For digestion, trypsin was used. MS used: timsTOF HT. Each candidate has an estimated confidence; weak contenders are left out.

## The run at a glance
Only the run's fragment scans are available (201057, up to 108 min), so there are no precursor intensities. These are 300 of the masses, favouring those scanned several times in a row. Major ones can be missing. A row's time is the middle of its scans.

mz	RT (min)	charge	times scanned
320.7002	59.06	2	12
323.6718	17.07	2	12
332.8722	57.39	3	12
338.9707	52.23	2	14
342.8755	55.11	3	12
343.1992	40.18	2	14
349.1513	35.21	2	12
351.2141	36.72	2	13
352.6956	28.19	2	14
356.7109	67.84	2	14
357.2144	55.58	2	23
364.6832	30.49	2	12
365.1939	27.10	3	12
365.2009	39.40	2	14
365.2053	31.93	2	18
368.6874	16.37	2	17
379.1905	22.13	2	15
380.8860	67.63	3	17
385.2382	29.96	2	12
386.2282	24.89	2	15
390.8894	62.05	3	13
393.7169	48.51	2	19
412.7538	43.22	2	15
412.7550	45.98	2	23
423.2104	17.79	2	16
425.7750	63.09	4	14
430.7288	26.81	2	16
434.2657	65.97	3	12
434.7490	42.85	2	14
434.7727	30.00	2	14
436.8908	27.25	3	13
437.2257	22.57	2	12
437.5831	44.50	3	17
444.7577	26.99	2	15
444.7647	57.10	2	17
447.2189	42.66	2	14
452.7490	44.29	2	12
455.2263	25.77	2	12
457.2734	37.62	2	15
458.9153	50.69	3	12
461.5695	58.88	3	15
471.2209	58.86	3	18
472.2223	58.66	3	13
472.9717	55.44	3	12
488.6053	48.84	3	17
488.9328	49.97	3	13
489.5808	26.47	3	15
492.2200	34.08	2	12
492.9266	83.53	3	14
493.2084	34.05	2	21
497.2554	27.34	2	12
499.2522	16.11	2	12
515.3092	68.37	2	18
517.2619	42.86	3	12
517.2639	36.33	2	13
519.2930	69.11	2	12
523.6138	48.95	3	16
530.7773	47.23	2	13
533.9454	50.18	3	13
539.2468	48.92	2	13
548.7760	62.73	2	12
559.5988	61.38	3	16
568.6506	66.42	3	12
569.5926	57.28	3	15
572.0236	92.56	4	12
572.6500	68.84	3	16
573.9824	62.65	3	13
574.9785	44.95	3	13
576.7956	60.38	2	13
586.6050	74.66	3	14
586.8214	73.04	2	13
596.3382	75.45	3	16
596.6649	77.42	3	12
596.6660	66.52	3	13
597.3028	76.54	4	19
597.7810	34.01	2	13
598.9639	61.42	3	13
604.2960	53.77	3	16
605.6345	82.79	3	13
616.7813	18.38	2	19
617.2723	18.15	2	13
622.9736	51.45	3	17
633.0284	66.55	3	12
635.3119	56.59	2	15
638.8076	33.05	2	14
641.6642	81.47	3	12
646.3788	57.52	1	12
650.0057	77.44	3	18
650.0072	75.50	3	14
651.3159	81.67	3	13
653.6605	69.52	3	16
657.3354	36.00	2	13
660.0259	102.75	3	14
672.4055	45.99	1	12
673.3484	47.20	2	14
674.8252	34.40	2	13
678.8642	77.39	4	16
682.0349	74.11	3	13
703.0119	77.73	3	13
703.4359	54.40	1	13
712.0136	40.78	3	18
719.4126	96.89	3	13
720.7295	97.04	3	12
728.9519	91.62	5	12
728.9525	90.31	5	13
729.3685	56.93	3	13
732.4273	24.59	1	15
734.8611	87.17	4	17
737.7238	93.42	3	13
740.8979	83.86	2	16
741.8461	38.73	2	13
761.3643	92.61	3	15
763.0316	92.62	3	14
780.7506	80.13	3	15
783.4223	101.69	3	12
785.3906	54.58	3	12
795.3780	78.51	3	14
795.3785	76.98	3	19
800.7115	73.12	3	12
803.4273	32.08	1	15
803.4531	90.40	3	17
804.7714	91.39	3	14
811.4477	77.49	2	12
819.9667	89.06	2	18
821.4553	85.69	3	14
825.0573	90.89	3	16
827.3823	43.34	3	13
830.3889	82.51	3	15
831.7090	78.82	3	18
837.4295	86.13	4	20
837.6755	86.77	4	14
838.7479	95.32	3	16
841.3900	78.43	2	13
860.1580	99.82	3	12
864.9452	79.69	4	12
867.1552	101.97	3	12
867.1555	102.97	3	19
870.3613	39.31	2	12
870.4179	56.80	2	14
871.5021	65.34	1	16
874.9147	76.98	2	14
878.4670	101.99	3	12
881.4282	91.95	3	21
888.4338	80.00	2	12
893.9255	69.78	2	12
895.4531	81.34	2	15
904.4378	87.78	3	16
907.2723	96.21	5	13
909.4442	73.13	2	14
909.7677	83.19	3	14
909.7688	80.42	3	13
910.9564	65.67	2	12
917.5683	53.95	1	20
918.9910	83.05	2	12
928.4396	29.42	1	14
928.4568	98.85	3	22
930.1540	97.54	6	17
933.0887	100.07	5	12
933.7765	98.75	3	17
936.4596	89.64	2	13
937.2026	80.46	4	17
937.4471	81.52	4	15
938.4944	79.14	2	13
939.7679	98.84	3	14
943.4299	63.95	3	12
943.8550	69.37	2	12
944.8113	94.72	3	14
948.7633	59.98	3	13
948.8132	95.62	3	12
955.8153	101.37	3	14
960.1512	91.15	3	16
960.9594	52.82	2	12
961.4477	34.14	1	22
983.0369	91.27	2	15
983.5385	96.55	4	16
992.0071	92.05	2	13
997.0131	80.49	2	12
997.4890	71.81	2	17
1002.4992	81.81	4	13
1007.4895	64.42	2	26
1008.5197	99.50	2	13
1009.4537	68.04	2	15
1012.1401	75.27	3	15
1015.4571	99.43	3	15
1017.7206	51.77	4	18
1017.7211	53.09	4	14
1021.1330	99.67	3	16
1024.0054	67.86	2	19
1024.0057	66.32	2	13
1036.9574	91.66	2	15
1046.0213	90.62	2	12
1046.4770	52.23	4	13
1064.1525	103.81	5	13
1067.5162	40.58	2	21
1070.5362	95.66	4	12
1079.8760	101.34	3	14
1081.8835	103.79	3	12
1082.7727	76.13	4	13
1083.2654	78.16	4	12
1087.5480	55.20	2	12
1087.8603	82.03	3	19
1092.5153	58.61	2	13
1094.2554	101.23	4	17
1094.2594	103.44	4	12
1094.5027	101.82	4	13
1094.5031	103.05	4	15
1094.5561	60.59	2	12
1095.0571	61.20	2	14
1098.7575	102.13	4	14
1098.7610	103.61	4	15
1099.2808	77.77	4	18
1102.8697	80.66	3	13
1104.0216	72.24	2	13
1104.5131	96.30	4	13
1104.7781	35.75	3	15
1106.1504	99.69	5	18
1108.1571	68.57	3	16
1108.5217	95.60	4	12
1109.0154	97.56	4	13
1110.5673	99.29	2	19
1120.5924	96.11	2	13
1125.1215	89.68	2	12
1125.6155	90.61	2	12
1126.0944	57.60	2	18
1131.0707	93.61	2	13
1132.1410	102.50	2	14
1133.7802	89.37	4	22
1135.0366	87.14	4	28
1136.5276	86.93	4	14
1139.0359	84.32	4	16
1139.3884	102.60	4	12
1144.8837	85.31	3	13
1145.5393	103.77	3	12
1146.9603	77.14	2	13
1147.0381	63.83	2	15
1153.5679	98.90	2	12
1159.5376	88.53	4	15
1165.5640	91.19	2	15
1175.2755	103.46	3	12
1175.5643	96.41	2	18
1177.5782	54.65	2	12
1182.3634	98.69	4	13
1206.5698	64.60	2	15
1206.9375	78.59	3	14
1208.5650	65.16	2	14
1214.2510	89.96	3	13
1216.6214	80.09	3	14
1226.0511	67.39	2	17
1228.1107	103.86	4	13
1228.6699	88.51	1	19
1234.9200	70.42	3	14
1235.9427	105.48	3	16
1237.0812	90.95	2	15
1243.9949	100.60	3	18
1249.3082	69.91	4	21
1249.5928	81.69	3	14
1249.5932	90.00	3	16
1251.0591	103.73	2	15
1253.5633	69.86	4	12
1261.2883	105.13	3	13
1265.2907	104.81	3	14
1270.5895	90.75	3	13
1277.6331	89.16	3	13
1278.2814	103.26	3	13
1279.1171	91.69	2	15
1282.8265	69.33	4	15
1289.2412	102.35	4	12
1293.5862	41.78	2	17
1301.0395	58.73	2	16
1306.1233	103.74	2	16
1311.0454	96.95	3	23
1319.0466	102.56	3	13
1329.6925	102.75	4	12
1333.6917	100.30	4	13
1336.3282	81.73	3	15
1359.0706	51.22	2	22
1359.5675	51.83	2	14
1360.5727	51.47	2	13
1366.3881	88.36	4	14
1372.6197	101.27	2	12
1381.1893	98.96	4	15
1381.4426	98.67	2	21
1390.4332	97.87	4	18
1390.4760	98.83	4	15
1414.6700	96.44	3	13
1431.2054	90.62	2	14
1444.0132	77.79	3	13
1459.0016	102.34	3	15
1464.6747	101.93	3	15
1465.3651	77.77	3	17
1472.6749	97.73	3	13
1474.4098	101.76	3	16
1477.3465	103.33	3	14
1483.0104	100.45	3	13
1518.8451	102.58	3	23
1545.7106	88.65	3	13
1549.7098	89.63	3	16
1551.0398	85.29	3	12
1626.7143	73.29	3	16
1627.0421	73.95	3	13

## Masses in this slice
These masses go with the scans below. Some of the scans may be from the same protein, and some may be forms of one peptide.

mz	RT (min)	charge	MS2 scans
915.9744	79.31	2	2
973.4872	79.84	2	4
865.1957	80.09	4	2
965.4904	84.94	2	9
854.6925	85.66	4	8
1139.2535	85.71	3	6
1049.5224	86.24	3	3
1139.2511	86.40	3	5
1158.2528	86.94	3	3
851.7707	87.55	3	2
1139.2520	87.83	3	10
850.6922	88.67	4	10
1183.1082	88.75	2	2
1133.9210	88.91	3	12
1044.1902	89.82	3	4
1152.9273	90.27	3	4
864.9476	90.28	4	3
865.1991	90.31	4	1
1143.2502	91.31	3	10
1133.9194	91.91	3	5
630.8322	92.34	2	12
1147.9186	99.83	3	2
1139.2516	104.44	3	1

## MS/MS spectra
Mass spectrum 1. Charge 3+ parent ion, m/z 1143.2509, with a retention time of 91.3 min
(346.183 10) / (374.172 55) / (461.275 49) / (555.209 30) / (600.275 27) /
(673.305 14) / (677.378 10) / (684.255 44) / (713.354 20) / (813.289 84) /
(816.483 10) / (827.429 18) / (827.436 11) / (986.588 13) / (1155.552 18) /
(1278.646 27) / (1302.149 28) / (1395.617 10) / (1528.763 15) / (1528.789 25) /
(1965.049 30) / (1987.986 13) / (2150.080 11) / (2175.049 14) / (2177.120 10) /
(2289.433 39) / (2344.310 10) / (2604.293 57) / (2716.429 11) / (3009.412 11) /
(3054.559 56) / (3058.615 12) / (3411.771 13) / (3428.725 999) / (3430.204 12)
Candidate peptides:
1. (+27.99)-MITPELIPSPFAAQGDKDPIPQTSSTGFANLR 35%
Matched peaks: 346.183 = a3+; 374.172 = b3+; 600.275 = b5+; 677.378 = y6+; 713.354 = b6+; 1278.646 = y12+; 2150.080 = b20+; 3009.412 = b29-NH3+; 3054.559 = y29+

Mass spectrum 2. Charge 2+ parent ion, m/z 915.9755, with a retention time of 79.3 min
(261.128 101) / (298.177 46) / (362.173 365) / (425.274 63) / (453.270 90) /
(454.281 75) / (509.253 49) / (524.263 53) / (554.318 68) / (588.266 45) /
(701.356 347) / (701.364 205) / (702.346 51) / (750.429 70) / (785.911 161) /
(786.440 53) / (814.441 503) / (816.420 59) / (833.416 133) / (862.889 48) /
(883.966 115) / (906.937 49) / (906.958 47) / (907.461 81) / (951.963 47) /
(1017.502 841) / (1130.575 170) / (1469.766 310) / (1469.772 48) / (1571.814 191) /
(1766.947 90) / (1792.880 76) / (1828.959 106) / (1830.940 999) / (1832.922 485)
Candidate peptides:
1. M(+15.99)ITPELIPSPFAAQGDK 90%
Matched peaks: 261.128 = b2+; 298.177 = b3-CH4SO+; 362.173 = b3+; 453.270 = internal PELI; 509.253 = y10++; 588.266 = b5+; 701.356 = b6+; 785.911 = y15++; 786.440 = a7+; 814.441 = b7+; 833.416 = y8+; 883.966 = prec-CH4SO++; 906.958 = prec-H2O++; 907.461 = prec-NH3++; 1017.502 = y10+; 1130.575 = y11+; 1469.766 = y14+; 1830.940 = prec+

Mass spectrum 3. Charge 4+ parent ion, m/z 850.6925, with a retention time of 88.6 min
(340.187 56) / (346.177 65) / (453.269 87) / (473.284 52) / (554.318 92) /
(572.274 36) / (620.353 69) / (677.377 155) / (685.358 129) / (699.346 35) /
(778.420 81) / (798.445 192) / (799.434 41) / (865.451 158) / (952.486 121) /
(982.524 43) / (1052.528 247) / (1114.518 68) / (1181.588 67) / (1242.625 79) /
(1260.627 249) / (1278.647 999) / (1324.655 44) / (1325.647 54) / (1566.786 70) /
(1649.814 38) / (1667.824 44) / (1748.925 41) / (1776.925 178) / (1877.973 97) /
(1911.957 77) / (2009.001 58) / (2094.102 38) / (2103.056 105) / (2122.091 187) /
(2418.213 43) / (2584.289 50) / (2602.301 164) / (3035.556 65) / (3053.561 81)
Candidate peptides:
1. MITPELIPSPFAAQGDKDPIPQTSSTGFANLR 99%
Matched peaks: 340.187 = internal PEL; 346.177 = b3+; 453.269 = internal PELI; 473.284 = y4+; 572.274 = b5+; 620.353 = y5+; 677.377 = y6+; 685.358 = b6+; 778.420 = y7+; 798.445 = b7+; 865.451 = y8+; 952.486 = y9+; 982.524 = b9+; 1052.528 = y30+++; 1181.588 = y11+; 1260.627 = y12-H2O+; 1278.647 = y12+; 1911.957 = b18+; 2009.001 = b19+; 2094.102 = a20+; 2103.056 = y20+; 2122.091 = b20+; 2418.213 = y23+; 2584.289 = y25-H2O+; 2602.301 = y25+

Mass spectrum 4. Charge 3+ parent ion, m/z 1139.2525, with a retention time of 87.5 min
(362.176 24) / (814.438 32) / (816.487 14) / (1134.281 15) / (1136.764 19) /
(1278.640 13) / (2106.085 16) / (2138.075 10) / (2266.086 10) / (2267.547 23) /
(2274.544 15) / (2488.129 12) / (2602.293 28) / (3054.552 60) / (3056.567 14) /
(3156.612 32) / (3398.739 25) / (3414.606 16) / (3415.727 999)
Candidate peptides: not identified

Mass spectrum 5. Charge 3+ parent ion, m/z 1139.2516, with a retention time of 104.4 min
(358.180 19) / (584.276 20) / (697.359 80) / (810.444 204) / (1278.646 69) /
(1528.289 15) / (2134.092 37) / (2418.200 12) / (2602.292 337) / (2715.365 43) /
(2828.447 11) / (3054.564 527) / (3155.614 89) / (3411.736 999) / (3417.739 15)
Relative to scan 3, this peptide measures about 15.99 Da heavier. The peaks in common include scan 3's y12+, y23+ and y25+.
Candidate peptides:
1. M(+15.99)ITPELIPSPFAAQGDKDPIPQTSSTGFANLR 60%
Matched peaks: 1278.646 = y12+; 2418.200 = y23+; 2602.292 = y25+; 2715.365 = y26+; 2828.447 = y27+; 3054.564 = y29+; 3155.614 = y30+

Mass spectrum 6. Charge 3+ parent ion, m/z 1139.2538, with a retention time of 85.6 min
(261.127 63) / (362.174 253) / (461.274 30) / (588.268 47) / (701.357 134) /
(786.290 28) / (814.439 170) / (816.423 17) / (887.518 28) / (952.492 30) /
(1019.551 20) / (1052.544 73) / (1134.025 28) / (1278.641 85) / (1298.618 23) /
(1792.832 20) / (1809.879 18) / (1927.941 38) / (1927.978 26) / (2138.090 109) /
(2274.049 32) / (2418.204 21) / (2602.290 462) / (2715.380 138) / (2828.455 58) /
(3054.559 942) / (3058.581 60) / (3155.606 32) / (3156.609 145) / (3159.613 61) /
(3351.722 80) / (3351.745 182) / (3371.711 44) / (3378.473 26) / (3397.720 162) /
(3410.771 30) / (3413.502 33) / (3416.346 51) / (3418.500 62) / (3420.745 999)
Compared with scan 3, this peptide measures about 16.00 Da heavier. The peaks in common include scan 3's y9+, y12+, y23+, y25+ and y30+++. Moved by the same mass: that scan's b3+ to 362.174, b5+ to 588.268, b6+ to 701.357, b7+ to 814.439, b18+ to 1927.941.
Candidate peptides:
1. M(+15.99)ITPELIPSPFAAQGDKDPIPQTSSTGFANLR 90%
Matched peaks: 261.127 = b2+; 362.174 = b3+; 588.268 = b5+; 701.357 = b6+; 814.439 = b7+; 952.492 = y9+; 1052.544 = y30+++; 1278.641 = y12+; 1927.941 = b18+; 2138.090 = b20+; 2418.204 = y23+; 2602.290 = y25+; 2715.380 = y26+; 2828.455 = y27+; 3054.559 = y29+; 3155.606 = y30+

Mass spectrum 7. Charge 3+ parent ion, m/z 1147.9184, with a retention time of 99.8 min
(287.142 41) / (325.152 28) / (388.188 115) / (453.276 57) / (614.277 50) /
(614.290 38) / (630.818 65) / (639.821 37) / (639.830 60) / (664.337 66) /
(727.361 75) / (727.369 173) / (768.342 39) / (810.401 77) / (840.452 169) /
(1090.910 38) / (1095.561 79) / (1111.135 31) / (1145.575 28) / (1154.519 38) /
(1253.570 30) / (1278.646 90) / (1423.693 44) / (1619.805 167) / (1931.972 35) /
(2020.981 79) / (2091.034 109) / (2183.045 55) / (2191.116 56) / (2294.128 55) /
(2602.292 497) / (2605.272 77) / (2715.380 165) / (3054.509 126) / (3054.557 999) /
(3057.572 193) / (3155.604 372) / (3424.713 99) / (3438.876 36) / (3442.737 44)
Against scan 3, this peptide measures about 41.99 Da heavier. The peaks in common include that scan's y12+ and y25+. Shifted by that mass: that scan's b7+ to 840.452.
Candidate peptides:
1. (+42.01)-MITPELIPSPFAAQGDKDPIPQTSSTGFANLR 60%
Matched peaks: 287.142 = b2+; 388.188 = b3+; 614.290 = b5+; 630.818 = y12-H2O++; 639.821 = y12++; 727.369 = b6+; 840.452 = b7+; 1278.646 = y12+; 2602.292 = y25+; 2715.380 = y26+; 3054.557 = y29+; 3155.604 = y30+

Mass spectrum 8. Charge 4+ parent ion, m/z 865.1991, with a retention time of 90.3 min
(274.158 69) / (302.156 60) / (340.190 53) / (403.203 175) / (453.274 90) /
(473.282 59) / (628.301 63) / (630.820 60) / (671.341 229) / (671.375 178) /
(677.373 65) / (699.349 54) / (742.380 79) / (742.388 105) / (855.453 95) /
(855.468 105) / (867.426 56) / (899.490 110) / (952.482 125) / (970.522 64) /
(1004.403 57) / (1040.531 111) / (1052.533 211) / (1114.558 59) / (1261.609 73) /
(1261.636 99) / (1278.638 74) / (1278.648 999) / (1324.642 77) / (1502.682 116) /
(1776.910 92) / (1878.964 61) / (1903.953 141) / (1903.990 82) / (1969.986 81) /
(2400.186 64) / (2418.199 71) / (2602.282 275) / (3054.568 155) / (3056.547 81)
Compared with scan 6, this peptide measures about 42.03 Da heavier. Shared peaks include scan 6's y9+, y12+, y23+, y25+, y29+ and y30+++.
Candidate peptides:
1. (+42.01)-M(+15.99)ITPELIPSPFAAQGDKDPIPQTSSTGFANLR 90%
Matched peaks: 473.282 = y4+; 630.820 = y12-H2O++; 677.373 = y6+; 952.482 = y9+; 1040.531 = b9+; 1052.533 = y30+++; 1261.609 = y12-NH3+; 1278.648 = y12+; 1903.953 = y18+; 2400.186 = y23-H2O+; 2418.199 = y23+; 2602.282 = y25+; 3054.568 = y29+

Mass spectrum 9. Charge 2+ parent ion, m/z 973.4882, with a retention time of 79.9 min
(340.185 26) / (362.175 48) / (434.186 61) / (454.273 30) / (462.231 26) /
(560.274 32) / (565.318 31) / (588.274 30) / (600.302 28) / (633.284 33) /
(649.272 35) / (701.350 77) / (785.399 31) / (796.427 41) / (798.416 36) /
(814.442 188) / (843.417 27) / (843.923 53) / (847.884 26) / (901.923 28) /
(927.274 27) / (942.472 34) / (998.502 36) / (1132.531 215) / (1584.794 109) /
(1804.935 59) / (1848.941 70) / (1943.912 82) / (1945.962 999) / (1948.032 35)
Against scan 2, the neutral mass is about 115.03 Da heavier. Shared peaks include that scan's b3+, b5+, b6+ and b7+. Shifted by that mass, divided by the ion's charge: that scan's y10+ to 1132.531 (y11+ here), y14+ to 1584.794 (y15+ here), y15++ to 843.417 (y16++ here).
Candidate peptides:
1. M(+15.99)ITPELIPSPFAAQGDKD 90%
Matched peaks: 340.185 = internal PEL; 362.175 = b3+; 434.186 = y4+; 560.274 = a5+; 588.274 = b5+; 633.284 = y6+; 701.350 = b6+; 796.427 = b7-H2O+; 814.442 = b7+; 843.417 = y16++; 843.923 = y16++ isotope; 1132.531 = y11+; 1584.794 = y15+; 1945.962 = prec+

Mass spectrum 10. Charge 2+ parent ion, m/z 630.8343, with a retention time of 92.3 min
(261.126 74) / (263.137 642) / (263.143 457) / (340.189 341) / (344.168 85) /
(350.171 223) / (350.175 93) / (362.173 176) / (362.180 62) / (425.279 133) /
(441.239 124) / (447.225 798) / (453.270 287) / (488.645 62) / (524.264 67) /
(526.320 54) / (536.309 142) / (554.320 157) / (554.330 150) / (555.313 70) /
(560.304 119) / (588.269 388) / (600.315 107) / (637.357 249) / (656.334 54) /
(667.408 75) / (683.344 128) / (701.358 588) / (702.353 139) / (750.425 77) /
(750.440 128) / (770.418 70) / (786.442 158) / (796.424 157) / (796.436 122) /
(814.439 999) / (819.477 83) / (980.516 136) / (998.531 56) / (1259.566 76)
Compared with scan 2, this peptide measures about 570.28 Da lighter. Shared peaks include scan 2's b2+, b3+, b5+, b6+ and b7+. Moved by the same mass: scan 2's y8+ to 263.137 (y2+ here), y10+ to 447.225 (y4+ here), y11+ to 560.304 (y5+ here).
Candidate peptides:
1. M(+15.99)ITPELIPSPF 99%
Matched peaks: 261.126 = b2+; 263.137 = y2+; 340.189 = internal PEL; 344.168 = b3-H2O+; 350.171 = y3+; 362.173 = b3+; 447.225 = y4+; 453.270 = internal PELI; 560.304 = y5+; 588.269 = b5+; 637.357 = b6-CH4SO+; 683.344 = b6-H2O+; 701.358 = b6+; 750.440 = b7-CH4SO+; 786.442 = a7+; 796.424 = b7-H2O+; 814.439 = b7+; 980.516 = b9-H2O+; 998.531 = b9+

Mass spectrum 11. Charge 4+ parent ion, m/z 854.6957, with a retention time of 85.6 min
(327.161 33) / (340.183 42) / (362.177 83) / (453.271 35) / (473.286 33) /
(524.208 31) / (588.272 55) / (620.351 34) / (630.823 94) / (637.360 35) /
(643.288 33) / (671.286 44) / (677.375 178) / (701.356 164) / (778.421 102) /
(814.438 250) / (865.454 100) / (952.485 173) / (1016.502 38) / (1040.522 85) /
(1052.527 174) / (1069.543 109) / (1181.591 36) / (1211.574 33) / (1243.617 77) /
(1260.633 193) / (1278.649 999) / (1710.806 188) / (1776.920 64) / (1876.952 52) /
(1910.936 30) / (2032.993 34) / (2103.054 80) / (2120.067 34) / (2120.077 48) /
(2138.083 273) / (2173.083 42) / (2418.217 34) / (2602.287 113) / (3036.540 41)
Same neutral mass as scan 6, at another charge and at about the same time. Recurring here: that scan's b6+, b7+, b20+, y9+, y12+, y23+, y25+ and y30+++.
Candidate peptides:
1. M(+15.99)ITPELIPSPFAAQGDKDPIPQTSSTGFANLR 90%
Matched peaks: 362.177 = b3+; 453.271 = internal PELI; 473.286 = y4+; 588.272 = b5+; 620.351 = y5+; 630.823 = y12-H2O++; 637.360 = b6-CH4SO+; 677.375 = y6+; 701.356 = b6+; 778.421 = y7+; 814.438 = b7+; 865.454 = y8+; 952.485 = y9+; 1016.502 = y19++; 1052.527 = y30+++; 1069.543 = b20++; 1181.591 = y11+; 1260.633 = y12-H2O+; 1278.649 = y12+; 1910.936 = b18-NH3+; 2103.054 = y20+; 2120.077 = b20-H2O+; 2138.083 = b20+; 2418.217 = y23+; 2602.287 = y25+; 3036.540 = y29-H2O+

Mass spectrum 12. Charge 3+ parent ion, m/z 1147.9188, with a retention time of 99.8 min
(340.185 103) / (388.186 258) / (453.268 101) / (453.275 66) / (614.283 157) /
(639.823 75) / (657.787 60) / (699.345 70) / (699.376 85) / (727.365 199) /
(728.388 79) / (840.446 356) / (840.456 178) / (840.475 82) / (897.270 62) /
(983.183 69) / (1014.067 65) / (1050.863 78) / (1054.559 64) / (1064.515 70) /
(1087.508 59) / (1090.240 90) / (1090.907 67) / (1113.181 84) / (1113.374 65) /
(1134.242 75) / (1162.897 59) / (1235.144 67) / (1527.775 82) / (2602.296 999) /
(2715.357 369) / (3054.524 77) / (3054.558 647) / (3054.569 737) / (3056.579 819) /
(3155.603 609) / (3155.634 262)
Compared with scan 3, this peptide measures about 41.99 Da heavier. Recurring here: scan 3's y25+. Moved by the same mass: that scan's b6+ to 727.365, b7+ to 840.456.
Candidate peptides:
1. (+42.01)-MITPELIPSPFAAQGDKDPIPQTSSTGFANLR 60%
Matched peaks: 340.185 = internal PEL; 388.186 = b3+; 453.268 = internal PELI; 614.283 = b5+; 639.823 = y12++; 699.376 = a6+; 727.365 = b6+; 840.456 = b7+; 1527.775 = y29++; 2602.296 = y25+; 2715.357 = y26+; 3054.558 = y29+; 3155.603 = y30+

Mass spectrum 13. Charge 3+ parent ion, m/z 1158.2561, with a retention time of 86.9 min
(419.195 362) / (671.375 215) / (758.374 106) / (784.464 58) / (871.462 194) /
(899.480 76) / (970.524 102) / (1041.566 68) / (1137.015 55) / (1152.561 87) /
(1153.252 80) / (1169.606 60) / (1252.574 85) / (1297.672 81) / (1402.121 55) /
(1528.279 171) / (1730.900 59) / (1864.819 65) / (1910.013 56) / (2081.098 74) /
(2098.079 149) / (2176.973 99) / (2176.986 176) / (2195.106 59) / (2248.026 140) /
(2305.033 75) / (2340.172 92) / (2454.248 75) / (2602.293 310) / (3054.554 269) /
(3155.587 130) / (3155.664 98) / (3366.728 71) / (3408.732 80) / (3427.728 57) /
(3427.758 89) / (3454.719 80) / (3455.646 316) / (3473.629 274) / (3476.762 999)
Candidate peptides:
1. (+57.02)-M(+15.99)ITPELIPSPFAAQGDKDPIPQTSSTGFANLR 40%
Matched peaks: 419.195 = b3+; 758.374 = b6+; 871.462 = b7+; 2195.106 = b20+; 2602.293 = y25+; 3054.554 = y29+; 3155.587 = y30+

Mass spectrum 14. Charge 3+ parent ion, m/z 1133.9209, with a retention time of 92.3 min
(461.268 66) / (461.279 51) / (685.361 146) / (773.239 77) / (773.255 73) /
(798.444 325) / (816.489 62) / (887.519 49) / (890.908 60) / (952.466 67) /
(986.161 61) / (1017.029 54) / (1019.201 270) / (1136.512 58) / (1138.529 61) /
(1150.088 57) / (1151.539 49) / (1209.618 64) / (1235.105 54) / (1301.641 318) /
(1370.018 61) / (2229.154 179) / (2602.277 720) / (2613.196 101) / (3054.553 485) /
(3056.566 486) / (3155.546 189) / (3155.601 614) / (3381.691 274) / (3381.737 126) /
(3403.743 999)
The same neutral mass as scan 3, in a different charge state, but 4 min later. Shared peaks include that scan's b6+, b7+, y9+ and y25+.
Candidate peptides:
1. MITPELIPSPFAAQGDKDPIPQTSSTGFANLR 60%
Matched peaks: 685.361 = b6+; 798.444 = b7+; 952.466 = y9+; 1209.618 = y23++; 1301.641 = y25++; 2602.277 = y25+; 3054.553 = y29+; 3155.601 = y30+

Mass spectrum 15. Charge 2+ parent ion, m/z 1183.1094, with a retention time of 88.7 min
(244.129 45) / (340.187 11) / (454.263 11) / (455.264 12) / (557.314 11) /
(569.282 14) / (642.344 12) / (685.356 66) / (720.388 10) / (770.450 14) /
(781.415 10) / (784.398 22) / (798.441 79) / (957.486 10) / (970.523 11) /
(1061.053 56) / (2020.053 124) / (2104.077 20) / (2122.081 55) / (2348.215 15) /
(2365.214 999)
Relative to scan 3, this peptide measures about 1034.54 Da lighter. Shared peaks include that scan's b6+, b7+ and b20+.
Candidate peptides:
1. MITPELIPSPFAAQGDKDPIPQ 90%
Matched peaks: 244.129 = y2+; 340.187 = y3-NH3+; 454.263 = y4+; 569.282 = y5+; 685.356 = b6+; 770.450 = a7+; 784.398 = y15++; 798.441 = b7+; 1061.053 = y20++; 2020.053 = y19+; 2104.077 = b20-H2O+; 2122.081 = b20+; 2365.214 = prec+

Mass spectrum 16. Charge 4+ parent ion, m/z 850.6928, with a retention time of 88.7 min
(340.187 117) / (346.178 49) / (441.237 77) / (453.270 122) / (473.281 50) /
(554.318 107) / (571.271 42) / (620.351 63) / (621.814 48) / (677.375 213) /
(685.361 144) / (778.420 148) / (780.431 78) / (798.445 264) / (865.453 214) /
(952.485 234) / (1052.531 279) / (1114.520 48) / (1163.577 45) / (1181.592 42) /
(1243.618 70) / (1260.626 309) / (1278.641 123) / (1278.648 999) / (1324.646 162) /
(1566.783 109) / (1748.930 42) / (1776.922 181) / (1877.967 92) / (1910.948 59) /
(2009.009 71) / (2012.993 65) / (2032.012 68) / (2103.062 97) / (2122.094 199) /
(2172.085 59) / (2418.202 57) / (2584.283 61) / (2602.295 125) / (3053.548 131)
Same precursor as scan 3 and at about the same time. Recurring here: that scan's y8+, y9+, y11+, y12+, y20+, y23+, y25+ and y30+++.
Candidate peptides:
1. MITPELIPSPFAAQGDKDPIPQTSSTGFANLR 99%
Matched peaks: 340.187 = internal PEL; 346.178 = b3+; 441.237 = internal ITPE; 453.270 = internal PELI; 473.281 = y4+; 620.351 = y5+; 677.375 = y6+; 685.361 = b6+; 778.420 = y7+; 780.431 = b7-H2O+; 798.445 = b7+; 865.453 = y8+; 952.485 = y9+; 1052.531 = y30+++; 1163.577 = y11-H2O+; 1181.592 = y11+; 1260.626 = y12-H2O+; 1278.641 = y12+; 2009.009 = b19+; 2032.012 = y19+; 2103.062 = y20+; 2122.094 = b20+; 2418.202 = y23+; 2584.283 = y25-H2O+; 2602.295 = y25+

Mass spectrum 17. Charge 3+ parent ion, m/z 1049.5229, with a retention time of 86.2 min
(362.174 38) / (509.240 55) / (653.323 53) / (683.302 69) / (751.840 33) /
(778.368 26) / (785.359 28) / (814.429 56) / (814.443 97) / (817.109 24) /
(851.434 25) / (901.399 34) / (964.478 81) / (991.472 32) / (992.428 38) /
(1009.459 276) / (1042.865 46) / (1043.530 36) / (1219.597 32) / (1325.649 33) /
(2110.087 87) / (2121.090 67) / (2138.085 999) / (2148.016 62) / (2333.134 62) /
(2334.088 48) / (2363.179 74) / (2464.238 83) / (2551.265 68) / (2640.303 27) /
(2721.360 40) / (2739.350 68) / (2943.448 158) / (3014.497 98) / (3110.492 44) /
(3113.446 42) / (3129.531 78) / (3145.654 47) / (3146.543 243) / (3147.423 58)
Against scan 6, this peptide measures about 269.19 Da lighter. The peaks in common include scan 6's b3+, b7+ and b20+. Moved by the same mass: scan 6's y9+ to 683.302 (y7+ here), y12+ to 1009.459 (y10+ here), y25+ to 2333.134 (y23+ here).
Candidate peptides:
1. M(+15.99)ITPELIPSPFAAQGDKDPIPQTSSTGFAN 90%
Matched peaks: 362.174 = b3+; 509.240 = y5+; 683.302 = y7+; 814.443 = b7+; 964.478 = b18++; 992.428 = y10-NH3+; 1009.459 = y10+; 1043.530 = prec-H2O+++; 1219.597 = y12+; 2110.087 = a20+; 2121.090 = b20-NH3+; 2138.085 = b20+; 2333.134 = y23+; 2363.179 = b22+; 2464.238 = b23+; 2551.265 = b24+; 2721.360 = b26-H2O+; 2739.350 = b26+; 2943.448 = b28+; 3014.497 = b29+; 3146.543 = prec+

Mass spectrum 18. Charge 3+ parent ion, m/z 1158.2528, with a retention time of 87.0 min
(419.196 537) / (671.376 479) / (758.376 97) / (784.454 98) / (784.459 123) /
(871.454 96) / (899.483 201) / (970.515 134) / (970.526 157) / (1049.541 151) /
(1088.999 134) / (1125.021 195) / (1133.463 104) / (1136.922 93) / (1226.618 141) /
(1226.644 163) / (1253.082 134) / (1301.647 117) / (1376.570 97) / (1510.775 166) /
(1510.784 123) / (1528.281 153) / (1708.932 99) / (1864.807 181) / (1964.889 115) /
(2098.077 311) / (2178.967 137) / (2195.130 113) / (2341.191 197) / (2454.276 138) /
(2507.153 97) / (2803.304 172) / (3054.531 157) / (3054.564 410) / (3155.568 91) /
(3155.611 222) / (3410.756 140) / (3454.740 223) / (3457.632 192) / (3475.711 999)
Candidate peptides:
1. (+57.02)-M(+15.99)ITPELIPSPFAAQGDKDPIPQTSSTGFANLR 40%
Matched peaks: 419.196 = b3+; 758.376 = b6+; 871.454 = b7+; 1136.922 = prec-CH4SO+++; 1301.647 = y25++; 2195.130 = b20+; 3054.564 = y29+; 3155.611 = y30+

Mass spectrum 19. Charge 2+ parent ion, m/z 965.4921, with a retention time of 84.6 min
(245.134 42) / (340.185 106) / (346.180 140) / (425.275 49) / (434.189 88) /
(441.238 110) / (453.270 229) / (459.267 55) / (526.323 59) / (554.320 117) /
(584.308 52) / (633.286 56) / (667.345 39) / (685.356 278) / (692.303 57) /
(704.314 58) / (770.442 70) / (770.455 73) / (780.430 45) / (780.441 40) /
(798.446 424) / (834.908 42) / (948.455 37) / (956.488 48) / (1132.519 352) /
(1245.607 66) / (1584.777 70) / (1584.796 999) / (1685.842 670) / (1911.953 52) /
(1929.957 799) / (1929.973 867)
Compared with scan 9, this peptide measures about 15.99 Da lighter. Recurring here: that scan's y4+, y6+, y11+ and y15+. Shifted by that mass: that scan's b3+ to 346.180, b6+ to 685.356, b7+ to 798.446.
Candidate peptides:
1. MITPELIPSPFAAQGDKD 90%
Matched peaks: 245.134 = b2+; 340.185 = internal PEL; 346.180 = b3+; 434.189 = y4+; 441.238 = internal ITPE; 453.270 = internal PELI; 633.286 = y6+; 667.345 = b6-H2O+; 685.356 = b6+; 704.314 = y7+; 770.455 = a7+; 780.430 = b7-H2O+; 798.446 = b7+; 834.908 = y16-NH3++; 948.455 = y9+; 956.488 = prec-H2O++; 1132.519 = y11+; 1245.607 = y12+; 1584.796 = y15+; 1685.842 = y16+; 1929.973 = prec+

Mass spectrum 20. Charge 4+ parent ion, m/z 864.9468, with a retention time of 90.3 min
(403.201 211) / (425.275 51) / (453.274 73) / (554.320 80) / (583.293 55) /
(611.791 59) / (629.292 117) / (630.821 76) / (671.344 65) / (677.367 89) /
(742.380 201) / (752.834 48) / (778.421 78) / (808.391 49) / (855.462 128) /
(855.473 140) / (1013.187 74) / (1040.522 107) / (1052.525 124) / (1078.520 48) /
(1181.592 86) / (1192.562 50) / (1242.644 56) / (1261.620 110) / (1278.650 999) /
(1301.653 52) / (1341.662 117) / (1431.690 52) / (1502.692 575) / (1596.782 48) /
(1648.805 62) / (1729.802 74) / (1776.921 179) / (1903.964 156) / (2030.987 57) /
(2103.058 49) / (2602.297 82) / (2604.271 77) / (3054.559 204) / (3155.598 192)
Candidate peptides:
1. (+57.02)-MITPELIPSPFAAQGDKDPIPQTSSTGFANLR 30%
2. M(+57.02)ITPELIPSPFAAQGDKDPIPQTSSTGFANLR 5%
Positional isomers that this scan does not fully resolve.
Matched peaks (best match): 403.201 = b3+; 453.274 = internal PELI; 629.292 = b5+; 630.821 = y12-H2O++; 677.367 = y6+; 742.380 = b6+; 778.421 = y7+; 855.462 = b7+; 1052.525 = y30+++; 1181.592 = y11+; 1261.620 = y12-NH3+; 1278.650 = y12+; 1301.653 = y25++; 1903.964 = y18+; 2103.058 = y20+; 2602.297 = y25+; 3054.559 = y29+; 3155.598 = y30+

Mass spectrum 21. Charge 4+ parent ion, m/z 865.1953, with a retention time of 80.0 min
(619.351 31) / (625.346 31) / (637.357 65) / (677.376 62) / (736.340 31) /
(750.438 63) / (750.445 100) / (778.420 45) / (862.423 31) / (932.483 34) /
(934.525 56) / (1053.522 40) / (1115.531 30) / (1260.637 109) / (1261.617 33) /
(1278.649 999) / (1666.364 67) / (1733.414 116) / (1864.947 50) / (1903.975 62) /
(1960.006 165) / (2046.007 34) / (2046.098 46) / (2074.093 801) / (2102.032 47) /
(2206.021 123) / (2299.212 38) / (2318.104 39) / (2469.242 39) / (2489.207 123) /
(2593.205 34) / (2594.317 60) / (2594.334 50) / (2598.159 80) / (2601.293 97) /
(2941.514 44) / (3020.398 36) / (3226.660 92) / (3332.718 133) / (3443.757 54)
The same precursor as scan 8, but 10 min earlier. The peaks in common include that scan's y6+, y12+ and y18+.
Candidate peptides:
1. (+42.01)-M(+15.99)ITPELIPSPFAAQGDKDPIPQTSSTGFANLR 60%
Matched peaks: 637.357 = internal PELIPS; 677.376 = y6+; 778.420 = y7+; 1053.522 = y10+; 1260.637 = y12-H2O+; 1261.617 = y12-NH3+; 1278.649 = y12+; 1903.975 = y18+; 2489.207 = b23-NH3+

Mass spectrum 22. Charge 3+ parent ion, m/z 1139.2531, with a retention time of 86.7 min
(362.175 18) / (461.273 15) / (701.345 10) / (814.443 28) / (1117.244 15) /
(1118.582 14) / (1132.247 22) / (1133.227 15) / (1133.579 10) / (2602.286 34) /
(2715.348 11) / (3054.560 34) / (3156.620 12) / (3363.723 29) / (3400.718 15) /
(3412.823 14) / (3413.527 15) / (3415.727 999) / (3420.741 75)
Candidate peptides: unassigned

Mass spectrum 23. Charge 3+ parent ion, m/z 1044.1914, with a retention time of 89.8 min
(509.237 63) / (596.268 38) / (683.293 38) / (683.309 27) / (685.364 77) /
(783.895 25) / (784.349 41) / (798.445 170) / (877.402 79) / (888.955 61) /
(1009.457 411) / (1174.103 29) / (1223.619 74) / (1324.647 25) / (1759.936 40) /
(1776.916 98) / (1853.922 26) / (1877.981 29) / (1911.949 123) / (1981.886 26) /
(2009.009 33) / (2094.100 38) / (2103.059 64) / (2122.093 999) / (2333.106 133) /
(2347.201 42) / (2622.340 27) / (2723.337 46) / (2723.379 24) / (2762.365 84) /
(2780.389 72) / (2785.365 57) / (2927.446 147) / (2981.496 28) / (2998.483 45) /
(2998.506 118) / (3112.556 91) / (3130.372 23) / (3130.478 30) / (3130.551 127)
Compared with scan 17, the neutral mass is about 15.99 Da lighter. The peaks in common include that scan's y5+, y7+, y10+ and y23+. Shifted by that mass: scan 17's b7+ to 798.445, b20+ to 2122.093, b22+ to 2347.201, b26+ to 2723.379, b28+ to 2927.446.
Candidate peptides:
1. MITPELIPSPFAAQGDKDPIPQTSSTGFAN 90%
Matched peaks: 509.237 = y5+; 596.268 = y6+; 683.293 = y7+; 685.364 = b6+; 784.349 = y8+; 798.445 = b7+; 1009.457 = y10+; 1174.103 = b22++; 1911.949 = b18+; 2009.009 = b19+; 2094.100 = a20+; 2122.093 = b20+; 2333.106 = y23+; 2347.201 = b22+; 2622.340 = b25+; 2723.379 = b26+; 2762.365 = b27-H2O+; 2780.389 = b27+; 2785.365 = y27+; 2927.446 = b28+; 2981.496 = b29-NH3+; 2998.483 = b29+; 3130.551 = prec+

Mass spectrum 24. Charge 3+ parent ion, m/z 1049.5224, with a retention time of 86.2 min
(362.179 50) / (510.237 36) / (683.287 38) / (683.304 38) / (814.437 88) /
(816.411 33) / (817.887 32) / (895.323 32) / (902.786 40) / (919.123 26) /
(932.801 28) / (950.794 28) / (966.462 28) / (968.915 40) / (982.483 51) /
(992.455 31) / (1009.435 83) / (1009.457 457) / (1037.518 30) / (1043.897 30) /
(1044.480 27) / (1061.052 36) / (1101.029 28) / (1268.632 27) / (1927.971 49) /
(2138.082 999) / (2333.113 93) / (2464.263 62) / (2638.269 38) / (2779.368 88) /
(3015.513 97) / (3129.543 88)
The same precursor as scan 17 and at about the same time. Shared peaks include that scan's b3+, b7+, b20+, b23+, y7+, y10+ and y23+.
Candidate peptides:
1. M(+15.99)ITPELIPSPFAAQGDKDPIPQTSSTGFAN 60%
Matched peaks: 362.179 = b3+; 683.304 = y7+; 814.437 = b7+; 817.887 = y16++; 1009.457 = y10+; 1061.052 = b20-NH3++; 1927.971 = b18+; 2138.082 = b20+; 2333.113 = y23+; 2464.263 = b23+; 2638.269 = b25+; 2779.368 = b27-NH3+

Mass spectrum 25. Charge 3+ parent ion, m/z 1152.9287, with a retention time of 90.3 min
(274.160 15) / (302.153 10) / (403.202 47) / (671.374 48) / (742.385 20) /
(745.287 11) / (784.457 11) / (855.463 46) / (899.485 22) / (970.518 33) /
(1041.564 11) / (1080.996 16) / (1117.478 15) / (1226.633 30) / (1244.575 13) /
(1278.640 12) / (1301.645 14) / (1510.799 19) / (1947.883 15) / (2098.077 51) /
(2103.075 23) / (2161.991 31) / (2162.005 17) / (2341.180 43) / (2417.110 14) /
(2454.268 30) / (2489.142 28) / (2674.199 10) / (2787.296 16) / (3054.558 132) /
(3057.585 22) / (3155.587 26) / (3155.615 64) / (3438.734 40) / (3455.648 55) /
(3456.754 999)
Candidate peptides:
1. (+57.02)-MITPELIPSPFAAQGDKDPIPQTSSTGFANLR 25%
2. M(+57.02)ITPELIPSPFAAQGDKDPIPQTSSTGFANLR 10%
Positional isomers that this scan does not fully resolve.
Matched peaks (best match): 274.160 = a2+; 302.153 = b2+; 403.202 = b3+; 742.385 = b6+; 855.463 = b7+; 1278.640 = y12+; 1301.645 = y25++; 2103.075 = y20+; 3054.558 = y29+; 3155.587 = y30+; 3456.754 = prec+

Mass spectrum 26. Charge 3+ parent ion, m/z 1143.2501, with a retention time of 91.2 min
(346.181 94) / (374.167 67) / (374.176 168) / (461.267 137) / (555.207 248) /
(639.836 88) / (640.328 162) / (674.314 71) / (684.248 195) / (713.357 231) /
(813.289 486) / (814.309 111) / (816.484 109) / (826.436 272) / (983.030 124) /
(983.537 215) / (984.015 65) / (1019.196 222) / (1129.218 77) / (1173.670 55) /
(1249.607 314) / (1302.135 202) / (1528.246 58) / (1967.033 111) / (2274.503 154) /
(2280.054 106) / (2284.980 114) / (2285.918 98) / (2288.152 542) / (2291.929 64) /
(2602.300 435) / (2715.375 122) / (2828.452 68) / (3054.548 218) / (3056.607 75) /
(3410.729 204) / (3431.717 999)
Candidate peptides:
1. (+27.99)-MITPELIPSPFAAQGDKDPIPQTSSTGFANLR 30%
Matched peaks: 346.181 = a3+; 374.176 = b3+; 639.836 = y12++; 713.357 = b6+; 826.436 = b7+; 2602.300 = y25+; 2715.375 = y26+; 2828.452 = y27+; 3054.548 = y29+

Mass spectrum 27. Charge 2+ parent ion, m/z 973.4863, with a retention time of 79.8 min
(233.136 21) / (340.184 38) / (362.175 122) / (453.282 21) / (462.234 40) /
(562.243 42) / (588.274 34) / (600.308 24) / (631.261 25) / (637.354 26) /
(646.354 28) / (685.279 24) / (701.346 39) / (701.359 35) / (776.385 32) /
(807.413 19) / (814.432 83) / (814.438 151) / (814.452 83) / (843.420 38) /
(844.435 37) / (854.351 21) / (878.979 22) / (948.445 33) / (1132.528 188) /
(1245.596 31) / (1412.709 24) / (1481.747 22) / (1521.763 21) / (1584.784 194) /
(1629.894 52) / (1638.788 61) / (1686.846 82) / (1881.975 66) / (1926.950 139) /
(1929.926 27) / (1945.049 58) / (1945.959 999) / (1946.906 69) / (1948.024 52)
Same precursor as scan 9 and at about the same time. The peaks in common include scan 9's b3+, b5+, b6+, b7+, y11+, y15+ and y16++.
Candidate peptides:
1. M(+15.99)ITPELIPSPFAAQGDKD 90%
Matched peaks: 233.136 = a2+; 340.184 = internal PEL; 362.175 = b3+; 562.243 = y5+; 588.274 = b5+; 637.354 = b6-CH4SO+; 701.359 = b6+; 814.438 = b7+; 843.420 = y16++; 948.445 = y9+; 1132.528 = y11+; 1245.596 = y12+; 1584.784 = y15+; 1945.959 = prec+

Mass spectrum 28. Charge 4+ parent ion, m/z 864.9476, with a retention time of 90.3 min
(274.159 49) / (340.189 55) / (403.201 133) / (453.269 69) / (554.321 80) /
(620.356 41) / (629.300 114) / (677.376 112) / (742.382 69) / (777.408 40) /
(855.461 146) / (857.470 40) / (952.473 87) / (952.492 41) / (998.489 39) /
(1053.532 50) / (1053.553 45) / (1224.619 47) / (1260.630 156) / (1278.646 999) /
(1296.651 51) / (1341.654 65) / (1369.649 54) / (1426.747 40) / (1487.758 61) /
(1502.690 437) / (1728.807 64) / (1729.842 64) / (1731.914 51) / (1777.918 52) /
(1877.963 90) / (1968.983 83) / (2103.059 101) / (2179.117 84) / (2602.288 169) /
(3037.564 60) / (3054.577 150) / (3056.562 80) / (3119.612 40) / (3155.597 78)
Candidate peptides:
1. (+57.02)-MITPELIPSPFAAQGDKDPIPQTSSTGFANLR 30%
2. M(+57.02)ITPELIPSPFAAQGDKDPIPQTSSTGFANLR 10%
Positional isomers that this scan does not fully resolve.
Matched peaks (best match): 274.159 = a2+; 340.189 = internal PEL; 403.201 = b3+; 453.269 = internal PELI; 620.356 = y5+; 629.300 = b5+; 677.376 = y6+; 742.382 = b6+; 855.461 = b7+; 952.473 = y18++; 952.492 = y9+; 1053.532 = y10+; 1260.630 = y12-H2O+; 1278.646 = y12+; 1296.651 = b24++; 1731.914 = y16+; 1968.983 = b18+; 2103.059 = y20+; 2179.117 = b20+; 2602.288 = y25+; 3037.564 = y29-NH3+; 3054.577 = y29+; 3155.597 = y30+

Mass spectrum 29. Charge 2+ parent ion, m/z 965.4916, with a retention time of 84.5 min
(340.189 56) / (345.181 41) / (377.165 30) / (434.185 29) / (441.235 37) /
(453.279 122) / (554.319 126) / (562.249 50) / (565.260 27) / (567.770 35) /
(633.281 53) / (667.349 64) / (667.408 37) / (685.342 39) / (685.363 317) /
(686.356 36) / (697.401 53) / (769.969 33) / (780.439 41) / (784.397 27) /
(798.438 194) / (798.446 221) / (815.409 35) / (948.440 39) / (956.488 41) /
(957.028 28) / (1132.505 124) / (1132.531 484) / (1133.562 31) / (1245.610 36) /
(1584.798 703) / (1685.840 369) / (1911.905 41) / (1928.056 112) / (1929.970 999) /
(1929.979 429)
The same precursor as scan 19 and at about the same time. The peaks in common include that scan's b7+, y4+, y6+, y9+, y11+, y12+, y15+ and y16+.
Candidate peptides:
1. MITPELIPSPFAAQGDKD 99%
Matched peaks: 340.189 = internal PEL; 377.165 = y3+; 434.185 = y4+; 441.235 = internal ITPE; 562.249 = y5+; 633.281 = y6+; 667.349 = b6-H2O+; 685.363 = b6+; 780.439 = b7-H2O+; 784.397 = y15-NH3++; 798.446 = b7+; 948.440 = y9+; 956.488 = prec-H2O++; 1132.531 = y11+; 1245.610 = y12+; 1584.798 = y15+; 1685.840 = y16+; 1929.970 = prec+

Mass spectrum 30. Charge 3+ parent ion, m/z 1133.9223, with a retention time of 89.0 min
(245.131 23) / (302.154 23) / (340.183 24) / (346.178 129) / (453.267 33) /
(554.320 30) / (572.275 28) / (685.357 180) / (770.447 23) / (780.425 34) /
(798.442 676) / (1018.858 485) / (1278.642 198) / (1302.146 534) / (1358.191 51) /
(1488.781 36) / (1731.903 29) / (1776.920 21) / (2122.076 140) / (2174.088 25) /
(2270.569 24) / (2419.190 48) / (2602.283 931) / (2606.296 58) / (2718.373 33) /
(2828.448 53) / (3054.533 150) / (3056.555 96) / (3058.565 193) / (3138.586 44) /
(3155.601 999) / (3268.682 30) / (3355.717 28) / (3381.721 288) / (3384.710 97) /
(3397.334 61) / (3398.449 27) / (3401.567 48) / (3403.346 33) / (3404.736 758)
Same neutral mass as scan 16, at another charge and at about the same time. Recurring here: scan 16's b3+, b6+, b7+, b20+, y12+ and y25+.
Candidate peptides:
1. MITPELIPSPFAAQGDKDPIPQTSSTGFANLR 90%
Matched peaks: 245.131 = b2+; 340.183 = internal PEL; 346.178 = b3+; 453.267 = internal PELI; 572.275 = b5+; 685.357 = b6+; 770.447 = a7+; 780.425 = b7-H2O+; 798.442 = b7+; 1018.858 = y29+++; 1278.642 = y12+; 1358.191 = y26++; 1488.781 = y14+; 1731.903 = y16+; 2122.076 = b20+; 2174.088 = y21+; 2602.283 = y25+; 2828.448 = y27+; 3054.533 = y29+; 3138.586 = y30-NH3+; 3155.601 = y30+; 3268.682 = y31+

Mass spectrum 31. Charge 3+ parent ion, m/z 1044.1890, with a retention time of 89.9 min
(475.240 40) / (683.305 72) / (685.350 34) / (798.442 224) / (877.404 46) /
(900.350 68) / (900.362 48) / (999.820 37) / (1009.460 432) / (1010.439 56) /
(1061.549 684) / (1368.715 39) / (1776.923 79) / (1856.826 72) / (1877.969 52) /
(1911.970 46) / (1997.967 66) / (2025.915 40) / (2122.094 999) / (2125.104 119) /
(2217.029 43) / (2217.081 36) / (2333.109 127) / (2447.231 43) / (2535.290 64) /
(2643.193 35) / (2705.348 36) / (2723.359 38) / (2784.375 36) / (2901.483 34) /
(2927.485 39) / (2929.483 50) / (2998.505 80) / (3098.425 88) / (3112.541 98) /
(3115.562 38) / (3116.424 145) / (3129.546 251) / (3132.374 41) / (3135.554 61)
Same precursor as scan 23 and at about the same time. The peaks in common include that scan's b18+, b20+, b26+, b28+, b29+, y7+, y10+ and y23+.
Candidate peptides:
1. MITPELIPSPFAAQGDKDPIPQTSSTGFAN 90%
Matched peaks: 683.305 = y7+; 685.350 = b6+; 798.442 = b7+; 1009.460 = y10+; 1061.549 = b20++; 1368.715 = b13+; 1911.970 = b18+; 2122.094 = b20+; 2333.109 = y23+; 2535.290 = b24+; 2705.348 = b26-H2O+; 2723.359 = b26+; 2927.485 = b28+; 2998.505 = b29+

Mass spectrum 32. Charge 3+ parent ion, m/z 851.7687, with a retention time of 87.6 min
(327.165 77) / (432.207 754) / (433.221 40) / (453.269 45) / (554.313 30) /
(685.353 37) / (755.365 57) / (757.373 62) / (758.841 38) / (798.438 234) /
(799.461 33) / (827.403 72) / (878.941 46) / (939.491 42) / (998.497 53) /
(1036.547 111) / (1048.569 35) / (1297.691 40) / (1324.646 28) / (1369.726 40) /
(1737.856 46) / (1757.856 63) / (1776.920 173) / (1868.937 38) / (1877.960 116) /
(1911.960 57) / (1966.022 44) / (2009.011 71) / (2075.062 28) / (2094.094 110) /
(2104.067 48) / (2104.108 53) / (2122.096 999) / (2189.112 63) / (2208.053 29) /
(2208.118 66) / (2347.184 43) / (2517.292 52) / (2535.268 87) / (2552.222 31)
Compared with scan 15, this peptide measures about 188.08 Da heavier. The peaks in common include that scan's b6+, b7+ and b20+. Shifted by that mass: that scan's y2+ to 432.207 (y4+ here), y5+ to 757.373 (y7+ here), y19+ to 2208.118 (y21+ here).
Candidate peptides:
1. MITPELIPSPFAAQGDKDPIPQTS 90%
Matched peaks: 327.165 = internal PQT; 432.207 = y4+; 453.269 = internal PELI; 685.353 = b6+; 757.373 = y7+; 798.438 = b7+; 1297.691 = b12+; 1737.856 = y17-H2O+; 1868.937 = y18+; 1911.960 = b18+; 2009.011 = b19+; 2094.094 = a20+; 2104.067 = b20-H2O+; 2122.096 = b20+; 2208.118 = y21+; 2347.184 = b22+

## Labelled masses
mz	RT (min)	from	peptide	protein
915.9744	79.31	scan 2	M(+15.99)ITPELIPSPFAAQGDK	Tail fiber protein (A0AB39AI84)
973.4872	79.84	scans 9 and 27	M(+15.99)ITPELIPSPFAAQGDKD	Tail fiber protein (A0AB39AI84)
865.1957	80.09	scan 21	(+42.01)-M(+15.99)ITPELIPSPFAAQGDKDPIPQTSSTGFANLR (uncertain)	Tail fiber protein (A0AB39AI84), if the peptide is right
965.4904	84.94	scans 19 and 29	MITPELIPSPFAAQGDKD	Tail fiber protein (A0AB39AI84)
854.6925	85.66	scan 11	M(+15.99)ITPELIPSPFAAQGDKDPIPQTSSTGFANLR	Tail fiber protein (A0AB39AI84)
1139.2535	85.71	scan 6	M(+15.99)ITPELIPSPFAAQGDKDPIPQTSSTGFANLR	Tail fiber protein (A0AB39AI84)
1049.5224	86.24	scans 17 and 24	M(+15.99)ITPELIPSPFAAQGDKDPIPQTSSTGFAN	Tail fiber protein (A0AB39AI84)
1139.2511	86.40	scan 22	no label	-
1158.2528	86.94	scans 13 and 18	(+57.02)-M(+15.99)ITPELIPSPFAAQGDKDPIPQTSSTGFANLR (only a guess)	Tail fiber protein (A0AB39AI84), if the peptide is right
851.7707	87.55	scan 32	MITPELIPSPFAAQGDKDPIPQTS	Tail fiber protein (A0AB39AI84)
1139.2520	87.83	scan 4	no label	-
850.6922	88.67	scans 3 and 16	MITPELIPSPFAAQGDKDPIPQTSSTGFANLR	Tail fiber protein (A0AB39AI84)
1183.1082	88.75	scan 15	MITPELIPSPFAAQGDKDPIPQ	Tail fiber protein (A0AB39AI84)
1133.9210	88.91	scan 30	MITPELIPSPFAAQGDKDPIPQTSSTGFANLR	Tail fiber protein (A0AB39AI84)
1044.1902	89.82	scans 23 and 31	MITPELIPSPFAAQGDKDPIPQTSSTGFAN	Tail fiber protein (A0AB39AI84)
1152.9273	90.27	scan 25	(+57.02)-MITPELIPSPFAAQGDKDPIPQTSSTGFANLR (only a guess)	Tail fiber protein (A0AB39AI84), if the peptide is right
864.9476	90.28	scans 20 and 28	(+57.02)-MITPELIPSPFAAQGDKDPIPQTSSTGFANLR (only a guess)	Tail fiber protein (A0AB39AI84), if the peptide is right
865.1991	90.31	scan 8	(+42.01)-M(+15.99)ITPELIPSPFAAQGDKDPIPQTSSTGFANLR	Tail fiber protein (A0AB39AI84)
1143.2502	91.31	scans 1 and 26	(+27.99)-MITPELIPSPFAAQGDKDPIPQTSSTGFANLR (only a guess)	Tail fiber protein (A0AB39AI84), if the peptide is right
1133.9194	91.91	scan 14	MITPELIPSPFAAQGDKDPIPQTSSTGFANLR (uncertain)	Tail fiber protein (A0AB39AI84), if the peptide is right
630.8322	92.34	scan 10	M(+15.99)ITPELIPSPF	Tail fiber protein (A0AB39AI84)
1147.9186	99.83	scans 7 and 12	(+42.01)-MITPELIPSPFAAQGDKDPIPQTSSTGFANLR (uncertain)	Tail fiber protein (A0AB39AI84), if the peptide is right
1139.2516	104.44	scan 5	M(+15.99)ITPELIPSPFAAQGDKDPIPQTSSTGFANLR (uncertain)	Tail fiber protein (A0AB39AI84), if the peptide is right

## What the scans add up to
- Scans 2, 3, 6, 8, 9, 10, 11, 15, 16, 17, 19, 23, 27, 29, 30, 31 and 32: 7 peptides of Tail fiber protein (A0AB39AI84, Pseudomonas phage Baskent_P2_ICU). These scans cover residues 1-32 of its 964 residues. Scans 1, 5, 7, 12, 13, 14, 18, 20, 21, 24, 25, 26 and 28 may belong here too.